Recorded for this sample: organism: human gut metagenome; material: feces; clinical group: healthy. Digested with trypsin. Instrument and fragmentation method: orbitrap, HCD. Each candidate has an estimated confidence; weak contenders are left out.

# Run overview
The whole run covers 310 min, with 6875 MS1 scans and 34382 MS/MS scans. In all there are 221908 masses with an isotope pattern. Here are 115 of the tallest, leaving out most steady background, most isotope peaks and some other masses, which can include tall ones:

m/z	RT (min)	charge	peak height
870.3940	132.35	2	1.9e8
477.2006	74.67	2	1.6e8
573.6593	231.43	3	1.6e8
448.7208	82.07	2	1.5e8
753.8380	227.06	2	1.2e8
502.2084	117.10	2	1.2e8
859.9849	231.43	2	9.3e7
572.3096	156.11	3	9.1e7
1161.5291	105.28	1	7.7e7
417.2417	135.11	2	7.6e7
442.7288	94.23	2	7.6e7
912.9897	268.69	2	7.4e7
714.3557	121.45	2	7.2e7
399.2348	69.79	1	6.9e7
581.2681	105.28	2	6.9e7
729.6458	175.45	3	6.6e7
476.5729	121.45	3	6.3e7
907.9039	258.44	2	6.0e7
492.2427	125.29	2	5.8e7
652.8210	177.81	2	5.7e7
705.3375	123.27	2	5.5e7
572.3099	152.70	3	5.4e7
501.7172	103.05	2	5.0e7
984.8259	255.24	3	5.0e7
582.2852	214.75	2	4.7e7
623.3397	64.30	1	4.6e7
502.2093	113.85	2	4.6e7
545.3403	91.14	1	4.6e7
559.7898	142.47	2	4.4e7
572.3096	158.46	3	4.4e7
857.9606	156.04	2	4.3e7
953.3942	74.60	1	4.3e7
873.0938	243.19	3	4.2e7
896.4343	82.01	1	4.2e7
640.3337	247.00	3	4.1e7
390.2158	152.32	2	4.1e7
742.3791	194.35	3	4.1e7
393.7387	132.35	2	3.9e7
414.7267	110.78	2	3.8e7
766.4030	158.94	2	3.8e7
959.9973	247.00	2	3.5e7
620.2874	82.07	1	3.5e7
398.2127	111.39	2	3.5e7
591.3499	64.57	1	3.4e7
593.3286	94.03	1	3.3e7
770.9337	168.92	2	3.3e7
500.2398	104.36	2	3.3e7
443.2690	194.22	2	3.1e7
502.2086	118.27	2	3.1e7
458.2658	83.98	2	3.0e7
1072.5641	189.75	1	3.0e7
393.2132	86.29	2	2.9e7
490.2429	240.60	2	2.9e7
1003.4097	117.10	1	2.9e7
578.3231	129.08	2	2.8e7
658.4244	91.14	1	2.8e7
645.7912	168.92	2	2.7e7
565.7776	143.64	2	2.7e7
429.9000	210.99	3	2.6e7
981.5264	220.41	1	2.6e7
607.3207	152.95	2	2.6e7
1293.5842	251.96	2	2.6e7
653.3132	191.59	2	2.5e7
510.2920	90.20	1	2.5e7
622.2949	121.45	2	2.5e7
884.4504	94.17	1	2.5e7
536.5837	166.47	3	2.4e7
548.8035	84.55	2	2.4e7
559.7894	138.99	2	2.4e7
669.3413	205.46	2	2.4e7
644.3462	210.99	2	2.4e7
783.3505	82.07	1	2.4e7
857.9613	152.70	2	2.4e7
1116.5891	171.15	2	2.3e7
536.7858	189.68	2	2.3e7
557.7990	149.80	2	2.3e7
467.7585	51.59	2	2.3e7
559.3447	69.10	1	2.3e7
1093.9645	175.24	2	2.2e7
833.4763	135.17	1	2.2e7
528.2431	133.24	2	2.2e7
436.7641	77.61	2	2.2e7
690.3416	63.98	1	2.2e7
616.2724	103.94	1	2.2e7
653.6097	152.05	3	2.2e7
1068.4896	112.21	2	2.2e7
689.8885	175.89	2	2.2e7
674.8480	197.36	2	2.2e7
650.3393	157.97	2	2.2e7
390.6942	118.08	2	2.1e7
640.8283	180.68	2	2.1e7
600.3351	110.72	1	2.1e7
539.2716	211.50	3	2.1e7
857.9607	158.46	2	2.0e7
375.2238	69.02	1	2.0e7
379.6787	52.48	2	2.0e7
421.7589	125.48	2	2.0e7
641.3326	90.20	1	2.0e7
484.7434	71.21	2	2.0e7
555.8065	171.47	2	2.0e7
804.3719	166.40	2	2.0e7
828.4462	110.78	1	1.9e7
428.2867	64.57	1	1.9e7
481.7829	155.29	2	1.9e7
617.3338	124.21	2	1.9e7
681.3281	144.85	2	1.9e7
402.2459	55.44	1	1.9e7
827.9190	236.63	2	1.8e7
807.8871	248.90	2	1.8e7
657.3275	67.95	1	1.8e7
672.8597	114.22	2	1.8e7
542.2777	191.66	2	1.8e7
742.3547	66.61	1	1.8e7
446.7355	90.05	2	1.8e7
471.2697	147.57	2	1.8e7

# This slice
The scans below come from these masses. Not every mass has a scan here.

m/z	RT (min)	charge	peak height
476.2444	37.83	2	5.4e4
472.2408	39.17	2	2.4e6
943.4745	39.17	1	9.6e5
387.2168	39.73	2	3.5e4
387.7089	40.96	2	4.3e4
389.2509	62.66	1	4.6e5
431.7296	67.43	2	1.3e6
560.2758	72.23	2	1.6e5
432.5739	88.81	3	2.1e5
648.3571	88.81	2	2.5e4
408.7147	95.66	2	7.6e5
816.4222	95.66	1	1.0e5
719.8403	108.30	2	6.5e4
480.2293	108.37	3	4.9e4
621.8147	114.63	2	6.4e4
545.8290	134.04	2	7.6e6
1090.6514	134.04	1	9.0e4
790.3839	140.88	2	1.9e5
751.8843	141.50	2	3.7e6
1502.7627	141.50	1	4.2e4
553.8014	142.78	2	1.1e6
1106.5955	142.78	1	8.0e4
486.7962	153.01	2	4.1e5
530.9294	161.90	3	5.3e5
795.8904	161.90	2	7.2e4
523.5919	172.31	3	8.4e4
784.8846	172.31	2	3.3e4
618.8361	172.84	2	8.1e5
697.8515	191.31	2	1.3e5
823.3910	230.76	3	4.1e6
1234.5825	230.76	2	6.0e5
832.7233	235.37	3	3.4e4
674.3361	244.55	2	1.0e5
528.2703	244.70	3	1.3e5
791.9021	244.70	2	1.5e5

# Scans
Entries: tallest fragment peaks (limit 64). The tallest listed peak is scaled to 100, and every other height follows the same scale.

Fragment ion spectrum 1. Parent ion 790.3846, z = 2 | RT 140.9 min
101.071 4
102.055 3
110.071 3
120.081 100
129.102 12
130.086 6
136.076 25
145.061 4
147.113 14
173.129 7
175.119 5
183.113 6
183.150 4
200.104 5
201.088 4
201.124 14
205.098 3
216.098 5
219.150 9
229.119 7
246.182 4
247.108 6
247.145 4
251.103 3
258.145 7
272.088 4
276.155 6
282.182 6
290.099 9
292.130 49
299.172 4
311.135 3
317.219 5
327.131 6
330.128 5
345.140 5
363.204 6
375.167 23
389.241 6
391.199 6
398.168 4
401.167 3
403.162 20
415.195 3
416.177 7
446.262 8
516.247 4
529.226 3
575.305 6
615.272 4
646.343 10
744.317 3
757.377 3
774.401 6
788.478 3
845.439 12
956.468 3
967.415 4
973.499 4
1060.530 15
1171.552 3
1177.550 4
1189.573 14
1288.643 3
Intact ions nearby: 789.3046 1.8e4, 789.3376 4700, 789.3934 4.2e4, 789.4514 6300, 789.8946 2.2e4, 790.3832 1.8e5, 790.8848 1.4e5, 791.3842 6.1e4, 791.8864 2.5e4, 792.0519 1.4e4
Annotation:
147.113	y1
246.182	y2
317.219	y3
446.262	y4
575.305	y5
646.343	y6
774.401	y7
845.439	y8
973.499	y9
1060.530	y10
1189.573	y11
1288.643	y12
145.061	b2
292.130	b3
391.199	b4
129.102	y1-H2O
130.086	y1-NH3
757.377	y7-NH3
956.468	y9-NH3
1171.552	y11-H2O
363.204	a4
200.104	int QA
201.088	int AE
201.124	int VE-CO
205.098	int GF
216.098	int SQ
219.150	int FV-CO
229.119	int VE
247.145	int FV
327.131	int ESQ-H2O
330.128	int AEE
345.140	int ESQ
401.167	int AEEA
415.195	int SQAQ
416.177	int ESQA
101.071	Q immonium
102.055	E immonium
120.081	F immonium
ID: SGFVESQAQAEEAVK (prob. 0.99)

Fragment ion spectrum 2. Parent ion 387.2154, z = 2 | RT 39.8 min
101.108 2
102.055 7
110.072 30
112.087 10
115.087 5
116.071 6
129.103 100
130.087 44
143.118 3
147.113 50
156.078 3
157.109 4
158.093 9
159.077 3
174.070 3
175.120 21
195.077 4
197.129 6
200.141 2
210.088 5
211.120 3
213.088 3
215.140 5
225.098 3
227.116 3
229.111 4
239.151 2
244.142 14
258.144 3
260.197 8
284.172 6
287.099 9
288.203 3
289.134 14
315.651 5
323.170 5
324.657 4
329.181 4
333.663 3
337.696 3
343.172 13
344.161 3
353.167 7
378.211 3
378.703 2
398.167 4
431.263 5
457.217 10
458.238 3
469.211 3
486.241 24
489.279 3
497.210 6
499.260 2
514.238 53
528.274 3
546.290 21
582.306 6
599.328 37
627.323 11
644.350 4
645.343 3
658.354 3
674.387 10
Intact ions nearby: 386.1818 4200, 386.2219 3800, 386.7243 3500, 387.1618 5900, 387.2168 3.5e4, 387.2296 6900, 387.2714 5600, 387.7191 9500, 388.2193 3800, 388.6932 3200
Annotation:
147.113	y1
260.197	y2
431.263	y4
343.172	b3
457.217	b4
229.111	b4++
514.238	b5
627.323	b6
129.103	y1-H2O
130.087	y1-NH3
497.210	b5-NH3
486.241	a5
599.328	a6
378.211	precursor-H2O++
378.703	precursor-NH3++
101.108	K immonium
102.055	E immonium
112.087	R-NH3 immonium
ID: RGENGLK (prob. 0.95)

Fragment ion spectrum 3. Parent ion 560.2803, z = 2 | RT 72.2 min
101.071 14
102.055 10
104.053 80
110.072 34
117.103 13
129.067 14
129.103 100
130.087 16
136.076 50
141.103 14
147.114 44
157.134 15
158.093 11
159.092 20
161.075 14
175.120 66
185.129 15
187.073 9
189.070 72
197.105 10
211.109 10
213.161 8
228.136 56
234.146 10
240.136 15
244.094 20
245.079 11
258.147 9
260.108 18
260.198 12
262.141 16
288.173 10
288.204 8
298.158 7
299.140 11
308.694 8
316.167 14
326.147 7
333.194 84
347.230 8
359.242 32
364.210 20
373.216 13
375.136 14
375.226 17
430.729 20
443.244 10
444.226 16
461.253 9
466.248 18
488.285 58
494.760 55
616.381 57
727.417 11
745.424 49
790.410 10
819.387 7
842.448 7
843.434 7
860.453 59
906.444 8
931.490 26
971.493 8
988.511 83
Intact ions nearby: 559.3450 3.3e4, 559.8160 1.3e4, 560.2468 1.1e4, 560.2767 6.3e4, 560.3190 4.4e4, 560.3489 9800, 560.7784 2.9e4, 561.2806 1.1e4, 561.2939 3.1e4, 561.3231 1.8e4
Annotation:
175.120	y1
288.204	y2
359.242	y3
488.285	y4
616.381	y5
308.694	y5++
745.424	y6
373.216	y6++
860.453	y7
430.729	y7++
931.490	y8
466.248	y8++
988.511	y9
494.760	y9++
189.070	b2
260.108	b3
375.136	b4
158.093	y1-NH3
727.417	y6-H2O
364.210	y6-H2O++
842.448	y7-H2O
971.493	y9-NH3
161.075	a2
101.071	int GA-CO
129.067	int GA
157.134	int AI-CO
185.129	int AI
187.073	int AD
240.136	int EK-H2O
244.094	int GAD
245.079	int DE
258.147	int EK
102.055	E immonium
104.053	M immonium
ID: MGADEKEAIR (prob. 0.80); alternatively MGADEKEALR (prob. 0.20)

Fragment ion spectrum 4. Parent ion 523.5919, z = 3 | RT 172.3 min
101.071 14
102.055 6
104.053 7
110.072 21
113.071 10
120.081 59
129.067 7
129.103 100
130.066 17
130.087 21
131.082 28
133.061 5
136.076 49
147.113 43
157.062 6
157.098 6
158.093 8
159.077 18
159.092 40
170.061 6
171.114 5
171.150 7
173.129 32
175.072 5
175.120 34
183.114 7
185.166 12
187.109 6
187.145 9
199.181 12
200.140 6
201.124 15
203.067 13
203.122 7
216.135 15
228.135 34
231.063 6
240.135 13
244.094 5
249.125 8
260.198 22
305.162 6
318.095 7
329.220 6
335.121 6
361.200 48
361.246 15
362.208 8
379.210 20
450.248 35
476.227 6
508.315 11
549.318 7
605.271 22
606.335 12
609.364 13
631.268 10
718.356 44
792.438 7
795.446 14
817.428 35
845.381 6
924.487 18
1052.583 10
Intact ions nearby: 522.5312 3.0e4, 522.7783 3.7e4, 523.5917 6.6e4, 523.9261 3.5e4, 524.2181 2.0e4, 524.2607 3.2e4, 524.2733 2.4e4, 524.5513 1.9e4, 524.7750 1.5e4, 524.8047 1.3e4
Annotation:
147.113	y1
260.198	y2
361.246	y3
508.315	y4
609.364	y5
795.446	y6
924.487	y7
1052.583	y8
159.077	b2
129.103	y1-H2O
130.087	y1-NH3
131.082	a2
318.095	int SDD
362.208	int FTL
101.071	Q immonium
102.055	E immonium
120.081	F immonium
159.092	W immonium
ID: ASDDQKEWTFTLK (prob. 0.99)

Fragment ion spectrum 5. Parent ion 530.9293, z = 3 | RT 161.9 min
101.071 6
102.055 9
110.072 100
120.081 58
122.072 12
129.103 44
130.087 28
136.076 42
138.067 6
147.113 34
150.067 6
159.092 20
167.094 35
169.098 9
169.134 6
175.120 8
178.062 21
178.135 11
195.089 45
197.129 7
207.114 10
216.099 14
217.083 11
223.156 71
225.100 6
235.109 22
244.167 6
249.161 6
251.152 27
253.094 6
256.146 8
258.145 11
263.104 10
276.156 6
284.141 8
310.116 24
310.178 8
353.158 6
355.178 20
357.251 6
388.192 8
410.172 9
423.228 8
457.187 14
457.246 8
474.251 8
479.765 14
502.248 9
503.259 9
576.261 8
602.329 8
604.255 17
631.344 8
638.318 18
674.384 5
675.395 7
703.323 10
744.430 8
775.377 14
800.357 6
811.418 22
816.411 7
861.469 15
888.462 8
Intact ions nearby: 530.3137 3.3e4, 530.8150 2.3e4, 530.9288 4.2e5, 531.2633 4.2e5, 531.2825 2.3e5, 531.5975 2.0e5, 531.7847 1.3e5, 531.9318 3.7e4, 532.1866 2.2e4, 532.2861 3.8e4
Annotation:
147.113	y1
276.156	y2
423.228	y3
638.318	y5
775.377	y6
388.192	y6++
888.462	y7
195.089	b2
310.116	b3
457.187	b4
604.255	b5
703.323	b6
816.411	b7
129.103	y1-H2O
130.087	y1-NH3
258.145	y2-H2O
167.094	a2
576.261	a5
216.099	int SQ
223.156	int LH-CO
225.100	int HS
235.109	int DF-CO
251.152	int LH
253.094	int HD
263.104	int DF
353.158	int HSQ
410.172	int DFF
101.071	Q immonium
102.055	E immonium
110.072	H immonium
120.081	F immonium
ID: GHDFFVLHSQFEK (prob. 0.99)

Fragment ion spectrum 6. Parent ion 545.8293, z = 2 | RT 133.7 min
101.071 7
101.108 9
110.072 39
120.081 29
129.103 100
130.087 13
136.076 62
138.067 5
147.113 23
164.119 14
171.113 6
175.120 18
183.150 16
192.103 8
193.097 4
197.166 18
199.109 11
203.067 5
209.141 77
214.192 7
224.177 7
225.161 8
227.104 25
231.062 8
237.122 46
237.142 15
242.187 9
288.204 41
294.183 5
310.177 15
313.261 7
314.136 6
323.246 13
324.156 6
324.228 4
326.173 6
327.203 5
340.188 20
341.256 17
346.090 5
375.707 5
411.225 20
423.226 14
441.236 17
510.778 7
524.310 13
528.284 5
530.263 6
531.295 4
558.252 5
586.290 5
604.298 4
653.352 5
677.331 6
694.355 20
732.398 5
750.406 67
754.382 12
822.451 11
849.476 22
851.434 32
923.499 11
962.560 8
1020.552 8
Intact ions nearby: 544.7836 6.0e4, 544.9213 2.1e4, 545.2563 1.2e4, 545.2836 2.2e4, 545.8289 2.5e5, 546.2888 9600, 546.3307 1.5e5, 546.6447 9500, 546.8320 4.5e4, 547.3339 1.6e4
Annotation:
147.113	y1
310.177	y2
411.225	y3
524.310	y4
653.352	y5
750.406	y6
375.707	y6++
849.476	y7
962.560	y8
242.187	b2
341.256	b3
129.103	y1-H2O
130.087	y1-NH3
732.398	y6-H2O
224.177	b2-H2O
225.161	b2-NH3
323.246	b3-H2O
324.228	b3-NH3
101.108	a1
214.192	a2
313.261	a3
326.173	int VPE
340.188	int PEL
441.236	int PELT
604.298	int PELTY
136.076	Y immonium
ID: KLVPELTYK (prob. 0.99)

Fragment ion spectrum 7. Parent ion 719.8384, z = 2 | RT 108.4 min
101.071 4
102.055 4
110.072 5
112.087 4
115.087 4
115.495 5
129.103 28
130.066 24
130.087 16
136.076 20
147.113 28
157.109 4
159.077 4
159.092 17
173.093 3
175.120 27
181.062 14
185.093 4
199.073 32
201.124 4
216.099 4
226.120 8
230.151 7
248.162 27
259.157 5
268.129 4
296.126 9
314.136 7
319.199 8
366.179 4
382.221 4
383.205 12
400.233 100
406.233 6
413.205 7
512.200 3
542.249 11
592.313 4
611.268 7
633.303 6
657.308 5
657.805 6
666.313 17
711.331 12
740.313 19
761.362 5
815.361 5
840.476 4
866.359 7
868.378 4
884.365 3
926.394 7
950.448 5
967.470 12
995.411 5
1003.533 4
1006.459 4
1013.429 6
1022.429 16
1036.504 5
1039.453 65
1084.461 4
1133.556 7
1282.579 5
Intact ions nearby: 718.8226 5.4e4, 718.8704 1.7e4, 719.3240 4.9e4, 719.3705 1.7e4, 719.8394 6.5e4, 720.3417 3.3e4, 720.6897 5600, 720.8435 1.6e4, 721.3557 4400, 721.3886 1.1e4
Annotation:
175.120	y1
400.233	y3
1006.459	y8
1282.579	y10
633.303	b5
761.362	b6
1039.453	b8
157.109	y1-H2O
382.221	y3-H2O
383.205	y3-NH3
1022.429	b8-NH3
711.331	precursor-NH3++
101.071	Q immonium
102.055	E immonium
112.087	R-NH3 immonium
136.076	Y immonium
ID: RFEAEQYDPQR (prob. 0.99)

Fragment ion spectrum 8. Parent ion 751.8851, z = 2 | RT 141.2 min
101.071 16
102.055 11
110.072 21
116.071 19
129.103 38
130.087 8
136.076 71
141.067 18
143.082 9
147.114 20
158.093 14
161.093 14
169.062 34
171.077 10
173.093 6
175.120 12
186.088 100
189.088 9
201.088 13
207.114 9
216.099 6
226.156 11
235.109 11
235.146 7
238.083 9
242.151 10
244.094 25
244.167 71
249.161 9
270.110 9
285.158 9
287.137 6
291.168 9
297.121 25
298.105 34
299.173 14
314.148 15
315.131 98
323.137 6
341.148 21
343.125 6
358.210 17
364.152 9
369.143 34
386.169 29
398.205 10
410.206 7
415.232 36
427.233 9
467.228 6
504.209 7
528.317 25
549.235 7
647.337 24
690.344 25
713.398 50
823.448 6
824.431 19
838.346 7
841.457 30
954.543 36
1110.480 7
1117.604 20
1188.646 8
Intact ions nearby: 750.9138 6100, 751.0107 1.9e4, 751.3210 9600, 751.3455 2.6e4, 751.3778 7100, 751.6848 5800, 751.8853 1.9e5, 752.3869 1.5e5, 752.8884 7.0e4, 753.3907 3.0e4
Annotation:
147.114	y1
244.167	y2
358.210	y3
415.232	y4
528.317	y5
713.398	y7
841.457	y8
954.543	y9
1117.604	y10
1188.646	y11
186.088	b2
315.131	b3
386.169	b4
549.235	b5
129.103	y1-H2O
130.087	y1-NH3
226.156	y2-H2O
398.205	y4-NH3
824.431	y8-NH3
169.062	b2-NH3
297.121	b3-H2O
298.105	b3-NH3
369.143	b4-NH3
158.093	a2
287.137	a3
173.093	int EA-CO
201.088	int EA
207.114	int AY-CO
216.099	int NE-CO
235.109	int AY
242.151	int LQ
244.094	int NE
285.158	int LGN
299.173	int LQG
314.148	int QGQ
364.152	int EAY
427.233	int LQGQ
101.071	Q immonium
102.055	E immonium
136.076	Y immonium
ID: ANEAYLQGQLGNPK (prob. 0.99)

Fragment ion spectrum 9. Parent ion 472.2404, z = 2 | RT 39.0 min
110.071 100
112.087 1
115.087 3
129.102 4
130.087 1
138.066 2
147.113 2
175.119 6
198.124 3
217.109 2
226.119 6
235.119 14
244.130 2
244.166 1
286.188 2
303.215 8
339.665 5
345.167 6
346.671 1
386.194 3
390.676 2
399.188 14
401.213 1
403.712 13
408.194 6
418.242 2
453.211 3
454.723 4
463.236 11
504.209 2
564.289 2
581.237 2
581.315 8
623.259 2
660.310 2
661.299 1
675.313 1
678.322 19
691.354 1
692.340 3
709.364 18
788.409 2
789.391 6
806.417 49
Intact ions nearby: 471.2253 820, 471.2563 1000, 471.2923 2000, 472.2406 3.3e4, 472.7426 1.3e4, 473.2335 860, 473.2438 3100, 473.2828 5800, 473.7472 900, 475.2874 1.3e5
Annotation:
147.113	y1
303.215	y2
418.242	y3
709.364	y5
806.417	y6
403.712	y6++
235.119	b2
399.188	b6++
129.102	y1-H2O
130.087	y1-NH3
286.188	y2-NH3
401.213	y3-NH3
691.354	y5-H2O
692.340	y5-NH3
346.671	y5-NH3++
788.409	y6-H2O
789.391	y6-NH3
217.109	b2-H2O
345.167	b3-H2O
623.259	b5-H2O
390.676	b6-NH3++
463.236	precursor-H2O++
198.124	int PQ-CO
226.119	int PQ
504.209	int PQYD
660.310	int PQYDR
110.071	H immonium
112.087	R-NH3 immonium
ID: HPQYDRK (prob. 0.99)

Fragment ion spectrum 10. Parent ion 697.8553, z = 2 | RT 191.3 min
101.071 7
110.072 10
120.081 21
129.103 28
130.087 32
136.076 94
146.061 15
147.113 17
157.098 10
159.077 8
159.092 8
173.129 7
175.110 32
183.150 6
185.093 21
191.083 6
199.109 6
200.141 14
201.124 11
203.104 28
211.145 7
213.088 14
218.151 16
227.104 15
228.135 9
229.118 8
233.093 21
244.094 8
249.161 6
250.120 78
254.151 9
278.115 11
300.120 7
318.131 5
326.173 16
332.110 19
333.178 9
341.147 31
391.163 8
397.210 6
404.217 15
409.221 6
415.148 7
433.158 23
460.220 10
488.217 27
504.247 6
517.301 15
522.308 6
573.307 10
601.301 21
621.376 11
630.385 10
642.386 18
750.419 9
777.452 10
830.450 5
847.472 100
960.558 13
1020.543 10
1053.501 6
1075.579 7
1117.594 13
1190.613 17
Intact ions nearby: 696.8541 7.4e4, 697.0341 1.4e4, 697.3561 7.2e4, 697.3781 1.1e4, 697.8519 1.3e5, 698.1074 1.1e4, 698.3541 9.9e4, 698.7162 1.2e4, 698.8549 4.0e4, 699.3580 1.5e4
Annotation:
147.113	y1
218.151	y2
333.178	y3
404.217	y4
517.301	y5
630.385	y6
777.452	y7
1020.543	y9
1117.594	y10
278.115	b2
129.103	y1-H2O
130.087	y1-NH3
200.141	y2-H2O
201.124	y2-NH3
250.120	a2
341.147	int PDQ
391.163	int DQF
488.217	int PDQF
504.247	int DQFI
601.301	int PDQFI
101.071	Q immonium
120.081	F immonium
136.076	Y immonium
ID: NYPDQFIIADAK (prob. 0.99)

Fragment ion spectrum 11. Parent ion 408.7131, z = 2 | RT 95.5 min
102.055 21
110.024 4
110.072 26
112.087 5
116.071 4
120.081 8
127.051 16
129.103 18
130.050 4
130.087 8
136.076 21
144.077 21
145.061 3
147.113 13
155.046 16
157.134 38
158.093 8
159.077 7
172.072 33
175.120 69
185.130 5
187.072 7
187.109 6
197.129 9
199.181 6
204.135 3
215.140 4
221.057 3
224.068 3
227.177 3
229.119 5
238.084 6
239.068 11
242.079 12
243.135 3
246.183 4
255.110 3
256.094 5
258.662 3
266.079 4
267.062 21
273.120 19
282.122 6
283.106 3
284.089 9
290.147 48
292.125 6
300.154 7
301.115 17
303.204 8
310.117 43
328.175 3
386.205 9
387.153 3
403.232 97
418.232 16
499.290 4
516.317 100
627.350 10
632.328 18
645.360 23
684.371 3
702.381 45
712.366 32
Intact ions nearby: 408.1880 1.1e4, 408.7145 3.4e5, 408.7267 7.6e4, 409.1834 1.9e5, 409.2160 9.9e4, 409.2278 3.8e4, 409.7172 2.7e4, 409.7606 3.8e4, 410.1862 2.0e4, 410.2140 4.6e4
Annotation:
175.120	y1
290.147	y2
403.232	y3
516.317	y4
258.662	y4++
645.360	y5
702.381	y6
172.072	b2
301.115	b3
158.093	y1-NH3
386.205	y3-NH3
499.290	y4-NH3
627.350	y5-H2O
684.371	y6-H2O
155.046	b2-NH3
283.106	b3-H2O
284.089	b3-NH3
144.077	a2
273.120	a3
159.077	int GE-CO
187.072	int GE
199.181	int LL-CO
215.140	int EL-CO
227.177	int LL
229.119	int LD
243.135	int EL
300.154	int GEL
102.055	E immonium
112.087	R-NH3 immonium
ID: NGELLDR (prob. 0.99)

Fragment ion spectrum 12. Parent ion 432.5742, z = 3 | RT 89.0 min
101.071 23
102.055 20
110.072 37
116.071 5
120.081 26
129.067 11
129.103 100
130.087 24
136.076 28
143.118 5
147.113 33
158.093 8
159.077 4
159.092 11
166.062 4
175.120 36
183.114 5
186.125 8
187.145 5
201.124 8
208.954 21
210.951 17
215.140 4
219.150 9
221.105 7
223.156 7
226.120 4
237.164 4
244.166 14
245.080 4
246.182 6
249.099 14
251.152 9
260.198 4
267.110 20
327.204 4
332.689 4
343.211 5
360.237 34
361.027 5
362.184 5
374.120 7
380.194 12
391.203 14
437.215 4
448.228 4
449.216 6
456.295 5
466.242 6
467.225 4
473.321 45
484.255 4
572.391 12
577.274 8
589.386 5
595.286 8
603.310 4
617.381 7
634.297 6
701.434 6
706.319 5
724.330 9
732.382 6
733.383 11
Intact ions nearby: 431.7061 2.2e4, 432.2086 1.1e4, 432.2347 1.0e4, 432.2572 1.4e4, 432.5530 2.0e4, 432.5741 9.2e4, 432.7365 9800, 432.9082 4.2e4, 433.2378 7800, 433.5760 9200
Annotation:
175.120	y1
360.237	y3
473.321	y4
237.164	y4++
572.391	y5
701.434	y6
267.110	b2
380.194	b3
467.225	b4
595.286	b5
724.330	b6
158.093	y1-NH3
343.211	y3-NH3
456.295	y4-NH3
249.099	b2-H2O
362.184	b3-H2O
449.216	b4-H2O
577.274	b5-H2O
706.319	b6-H2O
102.055	a1
466.242	int HLSQ
101.071	Q immonium
110.072	H immonium
ID: EHLSQEVLGKR (prob. 0.99)

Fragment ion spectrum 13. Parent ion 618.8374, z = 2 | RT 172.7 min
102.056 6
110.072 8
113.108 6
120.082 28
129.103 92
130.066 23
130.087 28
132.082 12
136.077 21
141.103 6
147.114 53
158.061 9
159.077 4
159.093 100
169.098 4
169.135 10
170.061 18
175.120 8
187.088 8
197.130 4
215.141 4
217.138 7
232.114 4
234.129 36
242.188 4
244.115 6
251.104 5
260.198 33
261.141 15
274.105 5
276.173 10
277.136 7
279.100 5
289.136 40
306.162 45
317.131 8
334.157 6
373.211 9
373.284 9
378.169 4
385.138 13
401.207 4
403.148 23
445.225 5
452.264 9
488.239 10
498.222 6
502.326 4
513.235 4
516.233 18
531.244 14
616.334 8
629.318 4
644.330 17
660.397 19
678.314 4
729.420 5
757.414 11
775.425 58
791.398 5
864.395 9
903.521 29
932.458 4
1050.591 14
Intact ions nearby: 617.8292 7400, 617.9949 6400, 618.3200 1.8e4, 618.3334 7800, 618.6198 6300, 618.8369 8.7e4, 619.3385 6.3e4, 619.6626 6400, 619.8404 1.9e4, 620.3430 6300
Annotation:
147.114	y1
260.198	y2
373.284	y3
502.326	y4
660.397	y6
775.425	y7
903.521	y8
452.264	y8++
1050.591	y9
334.157	b2
864.395	b7
129.103	y1-H2O
130.087	y1-NH3
242.188	y2-H2O
757.414	y7-H2O
445.225	b3-NH3
306.162	a2
159.077	int GT
274.105	int N[Deamidated]GT
276.173	int FK
401.207	int GTEI
403.148	int N[Deamidated]GTE
102.056	E immonium
120.082	F immonium
159.093	W immonium
ID: WFKN[Deamidated]GTEILK (prob. 0.99)

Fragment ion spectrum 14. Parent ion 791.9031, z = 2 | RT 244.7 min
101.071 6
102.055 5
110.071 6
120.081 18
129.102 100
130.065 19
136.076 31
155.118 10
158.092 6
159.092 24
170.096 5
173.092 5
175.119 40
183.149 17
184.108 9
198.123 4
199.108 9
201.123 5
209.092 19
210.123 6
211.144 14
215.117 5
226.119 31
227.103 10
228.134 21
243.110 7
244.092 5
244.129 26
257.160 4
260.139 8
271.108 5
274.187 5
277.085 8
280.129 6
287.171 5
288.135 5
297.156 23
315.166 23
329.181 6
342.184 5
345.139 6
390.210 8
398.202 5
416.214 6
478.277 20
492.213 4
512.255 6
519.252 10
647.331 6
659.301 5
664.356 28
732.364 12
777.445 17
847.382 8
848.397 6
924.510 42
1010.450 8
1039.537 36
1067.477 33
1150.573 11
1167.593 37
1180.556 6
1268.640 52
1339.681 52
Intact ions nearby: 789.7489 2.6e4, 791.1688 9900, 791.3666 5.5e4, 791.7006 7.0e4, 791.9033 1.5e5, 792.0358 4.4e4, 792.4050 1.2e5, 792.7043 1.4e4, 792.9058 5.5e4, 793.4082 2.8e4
Annotation:
175.119	y1
274.187	y2
478.277	y4
664.356	y5
777.445	y6
924.510	y7
1039.537	y8
1167.593	y9
1268.640	y10
1339.681	y11
244.129	b2
315.166	b3
416.214	b4
659.301	b6
158.092	y1-NH3
257.160	y2-NH3
647.331	y5-NH3
1150.573	y9-NH3
226.119	b2-H2O
227.103	b2-NH3
297.156	b3-H2O
398.202	b4-H2O
287.171	a3
173.092	int AT
244.092	int QD
345.139	int TQD
101.071	Q immonium
120.081	F immonium
159.092	W immonium
ID: DKATQDFLWGFVR (prob. 0.99)
Another precursor seems to contribute: WTPIM[Oxidation]STVMEIGYDNVESQR (3+), giving b2 288.135, y3 390.210, y4 519.252, y6 732.364, y8 1010.450, y9 1067.477, y10 1180.556

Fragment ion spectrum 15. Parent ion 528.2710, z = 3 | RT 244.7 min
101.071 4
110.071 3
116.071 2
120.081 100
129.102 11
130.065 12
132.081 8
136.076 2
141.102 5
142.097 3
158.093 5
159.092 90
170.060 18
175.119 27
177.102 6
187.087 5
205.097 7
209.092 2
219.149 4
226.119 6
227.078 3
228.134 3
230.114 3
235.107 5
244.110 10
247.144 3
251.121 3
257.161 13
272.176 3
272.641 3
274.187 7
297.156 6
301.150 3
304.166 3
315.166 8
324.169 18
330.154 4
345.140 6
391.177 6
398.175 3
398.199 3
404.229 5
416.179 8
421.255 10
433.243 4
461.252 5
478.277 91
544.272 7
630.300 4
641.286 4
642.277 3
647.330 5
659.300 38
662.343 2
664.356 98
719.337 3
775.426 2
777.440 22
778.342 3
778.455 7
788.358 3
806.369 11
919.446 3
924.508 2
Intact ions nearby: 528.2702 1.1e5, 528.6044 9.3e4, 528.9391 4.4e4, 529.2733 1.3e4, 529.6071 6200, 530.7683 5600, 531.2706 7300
Same neutral mass as scan 14, in a different charge state and at about the same time. Recurring here: scan 14's b3, b6, y1, y2, y4, y5, y6 and y7.
Annotation:
175.119	y1
274.187	y2
421.255	y3
478.277	y4
664.356	y5
777.440	y6
924.508	y7
315.166	b3
544.272	b5
272.641	b5++
659.300	b6
330.154	b6++
806.369	b7
919.446	b8
158.093	y1-NH3
257.161	y2-NH3
404.229	y3-NH3
461.252	y4-NH3
647.330	y5-NH3
324.169	y5-NH3++
226.119	b2-H2O
297.156	b3-H2O
398.199	b4-H2O
641.286	b6-H2O
642.277	b6-NH3
788.358	b7-H2O
177.102	int GF-CO
205.097	int GF
219.149	int FV-CO
230.114	int TQ
244.110	int WG
247.144	int FV
301.150	int ATQ
304.166	int GFV
345.140	int TQD
391.177	int WGF
416.179	int ATQD
101.071	Q immonium
120.081	F immonium
159.092	W immonium
ID: DKATQDFLWGFVR (prob. 0.99)

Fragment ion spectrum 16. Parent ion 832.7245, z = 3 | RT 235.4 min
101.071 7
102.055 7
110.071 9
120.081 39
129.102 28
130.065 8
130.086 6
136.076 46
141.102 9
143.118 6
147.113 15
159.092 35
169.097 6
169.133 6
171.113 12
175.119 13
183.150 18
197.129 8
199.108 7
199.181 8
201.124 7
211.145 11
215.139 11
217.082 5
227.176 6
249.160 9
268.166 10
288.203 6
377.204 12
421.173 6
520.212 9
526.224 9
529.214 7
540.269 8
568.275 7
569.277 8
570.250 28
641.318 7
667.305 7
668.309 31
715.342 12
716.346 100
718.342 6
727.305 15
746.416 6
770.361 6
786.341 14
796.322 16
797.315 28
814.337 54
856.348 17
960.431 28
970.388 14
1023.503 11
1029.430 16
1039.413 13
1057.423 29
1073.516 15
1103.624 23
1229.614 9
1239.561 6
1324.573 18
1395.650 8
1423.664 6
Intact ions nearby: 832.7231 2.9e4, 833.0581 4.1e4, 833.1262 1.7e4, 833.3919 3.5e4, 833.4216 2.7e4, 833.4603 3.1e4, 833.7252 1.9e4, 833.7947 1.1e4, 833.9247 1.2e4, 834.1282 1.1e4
Annotation:
147.113	y1
377.204	y3
540.269	y4
641.318	y5
960.431	y8
1073.516	y9
1229.614	y11
856.348	b6
970.388	b7
1057.423	b8
529.214	b8++
1324.573	b11
1423.664	b12
129.102	y1-H2O
130.086	y1-NH3
1039.413	b8-H2O
520.212	b8-H2O++
1029.430	a8
1395.650	a12
268.166	int PLG
421.173	int GS[Formyl]FT
102.055	E immonium
120.081	F immonium
136.076	Y immonium
ID: YRYEEDNSPLGVIGS[Formyl]FTYTEK (prob. 0.85)

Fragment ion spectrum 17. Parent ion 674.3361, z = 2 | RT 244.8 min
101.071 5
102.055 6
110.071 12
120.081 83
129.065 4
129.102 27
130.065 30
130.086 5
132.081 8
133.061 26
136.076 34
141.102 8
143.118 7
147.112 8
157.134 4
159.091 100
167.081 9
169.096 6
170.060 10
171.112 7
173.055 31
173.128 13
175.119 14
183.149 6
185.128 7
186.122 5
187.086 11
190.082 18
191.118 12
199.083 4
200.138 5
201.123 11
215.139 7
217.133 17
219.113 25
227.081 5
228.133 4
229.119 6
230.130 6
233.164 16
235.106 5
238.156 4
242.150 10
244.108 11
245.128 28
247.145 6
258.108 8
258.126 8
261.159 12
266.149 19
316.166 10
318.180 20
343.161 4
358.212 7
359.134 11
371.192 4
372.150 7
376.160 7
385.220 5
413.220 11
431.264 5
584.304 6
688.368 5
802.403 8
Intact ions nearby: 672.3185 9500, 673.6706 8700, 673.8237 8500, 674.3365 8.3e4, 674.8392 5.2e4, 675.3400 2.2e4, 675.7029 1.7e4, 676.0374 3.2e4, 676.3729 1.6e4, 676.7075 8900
Annotation:
133.061	y1
190.082	y2
376.160	y3
219.113	b2
318.180	b3
431.264	b4
688.368	b6
802.403	b7
173.055	y2-NH3
359.134	y3-NH3
191.118	a2
143.118	int AV-CO
171.112	int AV
242.150	int LQ
244.108	int WG
258.108	int QE
343.161	int ENV
371.192	int LQE
372.150	int QEN
101.071	Q immonium
102.055	E immonium
120.081	F immonium
159.091	W immonium
ID: FAVLQENVAWGN (prob. 0.99)

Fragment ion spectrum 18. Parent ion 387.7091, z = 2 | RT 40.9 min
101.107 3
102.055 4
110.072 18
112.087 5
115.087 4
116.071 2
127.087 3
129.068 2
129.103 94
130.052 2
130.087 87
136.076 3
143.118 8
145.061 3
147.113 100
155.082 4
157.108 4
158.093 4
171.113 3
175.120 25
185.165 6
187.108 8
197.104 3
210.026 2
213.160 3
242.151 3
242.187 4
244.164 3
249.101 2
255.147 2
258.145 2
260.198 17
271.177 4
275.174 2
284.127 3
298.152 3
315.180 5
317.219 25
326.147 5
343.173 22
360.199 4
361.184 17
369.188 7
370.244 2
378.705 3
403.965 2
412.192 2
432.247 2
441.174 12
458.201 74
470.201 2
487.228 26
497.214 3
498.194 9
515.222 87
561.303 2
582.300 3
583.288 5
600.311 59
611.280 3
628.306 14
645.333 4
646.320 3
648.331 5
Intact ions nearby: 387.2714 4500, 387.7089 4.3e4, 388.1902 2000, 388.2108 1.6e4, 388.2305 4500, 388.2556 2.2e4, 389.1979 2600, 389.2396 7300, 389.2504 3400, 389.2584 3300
Relative to scan 2, the neutral mass is about 0.99 Da heavier. The peaks in common include that scan's b3, y1 and y2. Shifted by that mass: that scan's b4 to 458.201, b5 to 515.222, b6 to 628.306, y4 to 432.247.
Annotation:
147.113	y1
260.198	y2
317.219	y3
432.247	y4
343.173	b3
458.201	b4
515.222	b5
628.306	b6
129.103	y1-H2O
130.087	y1-NH3
242.187	y2-H2O
197.104	b2-NH3
326.147	b3-NH3
441.174	b4-NH3
497.214	b5-H2O
498.194	b5-NH3
611.280	b6-NH3
315.180	a3
487.228	a5
600.311	a6
378.705	precursor-H2O++
143.118	int GL-CO
171.113	int GL
101.107	K immonium
102.055	E immonium
112.087	R-NH3 immonium
ID: RGEN[Deamidated]GLK (prob. 0.98)

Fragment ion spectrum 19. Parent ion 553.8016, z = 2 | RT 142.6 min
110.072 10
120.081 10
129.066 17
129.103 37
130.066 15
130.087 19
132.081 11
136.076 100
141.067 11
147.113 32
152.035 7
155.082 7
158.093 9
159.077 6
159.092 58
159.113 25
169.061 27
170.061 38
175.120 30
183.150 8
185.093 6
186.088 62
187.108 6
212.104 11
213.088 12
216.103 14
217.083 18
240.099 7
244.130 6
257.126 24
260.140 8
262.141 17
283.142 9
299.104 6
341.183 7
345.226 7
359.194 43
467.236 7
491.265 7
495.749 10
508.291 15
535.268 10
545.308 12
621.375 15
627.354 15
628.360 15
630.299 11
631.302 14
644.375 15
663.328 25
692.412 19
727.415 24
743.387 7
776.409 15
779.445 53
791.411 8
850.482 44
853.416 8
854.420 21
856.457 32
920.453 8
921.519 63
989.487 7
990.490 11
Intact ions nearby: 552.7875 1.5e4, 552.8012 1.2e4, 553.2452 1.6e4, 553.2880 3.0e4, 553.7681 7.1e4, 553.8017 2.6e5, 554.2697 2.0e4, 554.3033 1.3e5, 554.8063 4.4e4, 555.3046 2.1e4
Annotation:
175.120	y1
345.226	y3
508.291	y4
621.375	y5
692.412	y6
779.445	y7
850.482	y8
921.519	y9
186.088	b2
257.126	b3
491.265	y4-NH3
169.061	b2-NH3
240.099	b3-NH3
158.093	a2
136.076	Y immonium
ID: GQAASALYGIR (prob. 0.99)

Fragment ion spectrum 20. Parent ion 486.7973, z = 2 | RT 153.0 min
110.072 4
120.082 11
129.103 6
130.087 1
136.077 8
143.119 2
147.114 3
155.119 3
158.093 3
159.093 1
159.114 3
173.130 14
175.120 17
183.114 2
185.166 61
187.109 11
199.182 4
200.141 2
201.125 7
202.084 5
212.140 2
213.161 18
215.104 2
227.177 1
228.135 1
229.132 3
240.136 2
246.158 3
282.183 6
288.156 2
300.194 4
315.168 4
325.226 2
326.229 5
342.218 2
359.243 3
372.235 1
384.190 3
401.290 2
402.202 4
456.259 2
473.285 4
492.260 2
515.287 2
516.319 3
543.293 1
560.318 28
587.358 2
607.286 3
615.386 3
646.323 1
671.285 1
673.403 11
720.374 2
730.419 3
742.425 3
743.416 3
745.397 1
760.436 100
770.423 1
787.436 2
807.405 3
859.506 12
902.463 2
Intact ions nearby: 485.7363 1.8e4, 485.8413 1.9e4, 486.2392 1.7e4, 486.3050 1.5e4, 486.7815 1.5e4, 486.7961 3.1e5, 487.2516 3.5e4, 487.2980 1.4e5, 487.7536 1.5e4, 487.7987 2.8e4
Annotation:
175.120	y1
246.158	y2
359.243	y3
473.285	y4
560.318	y5
673.403	y6
760.436	y7
859.506	y8
213.161	b2
300.194	b3
158.093	y1-NH3
229.132	y2-NH3
342.218	y3-NH3
456.259	y4-NH3
543.293	y5-NH3
742.425	y7-H2O
743.416	y7-NH3
282.183	b3-H2O
185.166	a2
159.114	int VS-CO
173.130	int SI-CO
183.114	int SI-H2O
187.109	int VS
200.141	int NI-CO
201.125	int SI
202.084	int SN
228.135	int NI
288.156	int SIS
315.168	int ISN
402.202	int SISN
ID: LVSISNIAR (prob. 0.99)

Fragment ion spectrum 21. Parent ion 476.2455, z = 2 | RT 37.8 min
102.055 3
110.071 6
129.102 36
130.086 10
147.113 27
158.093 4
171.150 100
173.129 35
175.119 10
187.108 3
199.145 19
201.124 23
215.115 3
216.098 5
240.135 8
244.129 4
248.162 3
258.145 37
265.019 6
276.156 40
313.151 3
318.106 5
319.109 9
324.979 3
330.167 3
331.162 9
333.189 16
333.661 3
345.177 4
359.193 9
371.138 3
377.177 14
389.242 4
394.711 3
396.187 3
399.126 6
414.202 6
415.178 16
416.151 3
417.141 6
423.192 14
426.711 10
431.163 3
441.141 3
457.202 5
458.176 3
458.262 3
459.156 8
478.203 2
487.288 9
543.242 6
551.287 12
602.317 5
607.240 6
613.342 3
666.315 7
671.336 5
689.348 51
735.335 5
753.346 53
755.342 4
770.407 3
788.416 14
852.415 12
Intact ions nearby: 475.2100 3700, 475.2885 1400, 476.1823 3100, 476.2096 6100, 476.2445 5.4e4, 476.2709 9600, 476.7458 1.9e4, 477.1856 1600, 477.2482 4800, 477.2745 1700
Annotation:
147.113	y1
276.156	y2
423.192	y3
551.287	y4
666.315	y5
333.661	y5++
753.346	y6
377.177	y6++
852.415	y7
426.711	y7++
199.145	b2
129.102	y1-H2O
130.086	y1-NH3
258.145	y2-H2O
359.193	y3-CH4SO
487.288	y4-CH4SO
602.317	y5-CH4SO
689.348	y6-CH4SO
735.335	y6-H2O
345.177	y6-CH4SO++
788.416	y7-CH4SO
394.711	y7-CH4SO++
171.150	a2
187.108	int VS
244.129	int DK
313.151	int SDK-H2O
331.162	int SDK
102.055	E immonium
ID: VVSDKM[Oxidation]EK (prob. 0.99)

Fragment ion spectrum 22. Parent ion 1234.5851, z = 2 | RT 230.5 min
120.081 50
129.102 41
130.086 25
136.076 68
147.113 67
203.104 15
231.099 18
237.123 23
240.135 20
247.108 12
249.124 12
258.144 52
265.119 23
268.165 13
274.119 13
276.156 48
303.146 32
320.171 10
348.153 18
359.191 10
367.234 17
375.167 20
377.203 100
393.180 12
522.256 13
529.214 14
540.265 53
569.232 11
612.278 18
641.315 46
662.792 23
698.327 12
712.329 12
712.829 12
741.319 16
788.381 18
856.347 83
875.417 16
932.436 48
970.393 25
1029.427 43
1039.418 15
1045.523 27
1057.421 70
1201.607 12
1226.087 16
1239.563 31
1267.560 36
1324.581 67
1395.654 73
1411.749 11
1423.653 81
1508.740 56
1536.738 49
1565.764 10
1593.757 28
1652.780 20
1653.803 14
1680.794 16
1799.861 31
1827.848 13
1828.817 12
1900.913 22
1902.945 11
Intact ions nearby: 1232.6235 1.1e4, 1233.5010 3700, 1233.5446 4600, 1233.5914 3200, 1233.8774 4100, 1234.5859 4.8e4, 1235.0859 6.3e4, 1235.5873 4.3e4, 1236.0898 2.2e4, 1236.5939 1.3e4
Compared with scan 16, this peptide measures about 28.00 Da lighter. The peaks in common include scan 16's b7, b8, b11, b12, y1, y3, y4 and y5. Moved by the same mass: that scan's y8 to 932.436, y9 to 1045.523, y11 to 1201.607.
Annotation:
147.113	y1
276.156	y2
377.203	y3
540.265	y4
641.315	y5
788.381	y6
875.417	y7
932.436	y8
1045.523	y9
1201.607	y11
1411.749	y13
320.171	b2
612.278	b4
741.319	b5
856.347	b6
970.393	b7
1057.421	b8
1267.560	b10
1324.581	b11
662.792	b11++
1423.653	b12
712.329	b12++
1536.738	b13
1593.757	b14
1680.794	b15
1827.848	b16
129.102	y1-H2O
130.086	y1-NH3
258.144	y2-H2O
359.191	y3-H2O
522.256	y4-H2O
303.146	b2-NH3
1039.418	b8-H2O
1029.427	a8
1239.563	a10
1395.654	a12
1508.740	a13
1565.764	a14
1799.861	a16
203.104	int TE-CO
231.099	int TE
237.123	int TY-CO
247.108	int TY-H2O
249.124	int FT
265.119	int TY
268.165	int PLG
367.234	int PLGV
393.180	int GSFT
120.081	F immonium
136.076	Y immonium
712.829	b12++ M+1
ID: YRYEEDNSPLGVIGSFTYTEK (prob. 0.99)

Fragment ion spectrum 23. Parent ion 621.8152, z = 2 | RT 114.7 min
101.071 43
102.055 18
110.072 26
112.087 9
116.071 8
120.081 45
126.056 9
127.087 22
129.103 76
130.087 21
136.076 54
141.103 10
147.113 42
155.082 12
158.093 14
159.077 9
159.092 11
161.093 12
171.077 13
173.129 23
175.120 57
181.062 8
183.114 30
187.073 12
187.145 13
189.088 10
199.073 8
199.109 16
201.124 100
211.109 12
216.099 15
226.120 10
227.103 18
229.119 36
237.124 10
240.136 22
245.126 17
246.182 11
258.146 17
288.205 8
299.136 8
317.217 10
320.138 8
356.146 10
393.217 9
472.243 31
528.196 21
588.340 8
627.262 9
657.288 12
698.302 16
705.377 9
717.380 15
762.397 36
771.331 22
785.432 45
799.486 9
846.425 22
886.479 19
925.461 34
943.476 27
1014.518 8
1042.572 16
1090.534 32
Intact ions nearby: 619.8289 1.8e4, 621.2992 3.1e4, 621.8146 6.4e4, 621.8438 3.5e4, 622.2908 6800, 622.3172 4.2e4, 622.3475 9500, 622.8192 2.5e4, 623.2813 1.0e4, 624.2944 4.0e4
Annotation:
147.113	y1
246.182	y2
317.217	y3
588.340	y6
717.380	y7
846.425	y8
943.476	y9
472.243	y9++
1014.518	y10
229.119	b2
129.103	y1-H2O
130.087	y1-NH3
925.461	y9-H2O
211.109	b2-H2O
102.055	a1
201.124	a2
356.146	int PEE
528.196	int PEEGD
627.262	int PEEGDV
ID: EVAPEEGDVAVK (prob. 0.99)

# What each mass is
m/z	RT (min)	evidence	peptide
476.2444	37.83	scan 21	VVSDKM[Oxidation]EK
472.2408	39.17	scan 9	HPQYDRK
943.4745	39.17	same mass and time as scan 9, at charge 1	HPQYDRK
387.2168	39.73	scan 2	RGENGLK
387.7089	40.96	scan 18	RGEN[Deamidated]GLK
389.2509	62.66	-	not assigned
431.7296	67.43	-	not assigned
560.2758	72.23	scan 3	MGADEKEAIR (I or L uncertain)
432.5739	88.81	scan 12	EHLSQEVLGKR
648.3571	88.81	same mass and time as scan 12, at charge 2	EHLSQEVLGKR
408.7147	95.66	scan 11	NGELLDR
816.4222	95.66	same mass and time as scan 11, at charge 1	NGELLDR
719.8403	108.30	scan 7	RFEAEQYDPQR
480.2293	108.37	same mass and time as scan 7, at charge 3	RFEAEQYDPQR
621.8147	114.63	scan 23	EVAPEEGDVAVK
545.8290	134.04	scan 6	KLVPELTYK
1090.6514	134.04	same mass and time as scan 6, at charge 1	KLVPELTYK
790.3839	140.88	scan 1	SGFVESQAQAEEAVK
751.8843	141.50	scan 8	ANEAYLQGQLGNPK
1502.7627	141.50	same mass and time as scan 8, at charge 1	ANEAYLQGQLGNPK
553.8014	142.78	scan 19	GQAASALYGIR
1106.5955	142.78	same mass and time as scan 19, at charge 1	GQAASALYGIR
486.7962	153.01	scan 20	LVSISNIAR
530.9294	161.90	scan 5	GHDFFVLHSQFEK
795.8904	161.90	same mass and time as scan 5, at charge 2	GHDFFVLHSQFEK
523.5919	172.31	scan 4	ASDDQKEWTFTLK
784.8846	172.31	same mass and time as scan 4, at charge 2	ASDDQKEWTFTLK
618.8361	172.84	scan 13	WFKN[Deamidated]GTEILK
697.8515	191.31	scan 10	NYPDQFIIADAK
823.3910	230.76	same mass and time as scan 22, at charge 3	YRYEEDNSPLGVIGSFTYTEK
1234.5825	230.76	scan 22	YRYEEDNSPLGVIGSFTYTEK
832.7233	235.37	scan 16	YRYEEDNSPLGVIGS[Formyl]FTYTEK
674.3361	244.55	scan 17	FAVLQENVAWGN
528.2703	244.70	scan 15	DKATQDFLWGFVR
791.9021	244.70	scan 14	DKATQDFLWGFVR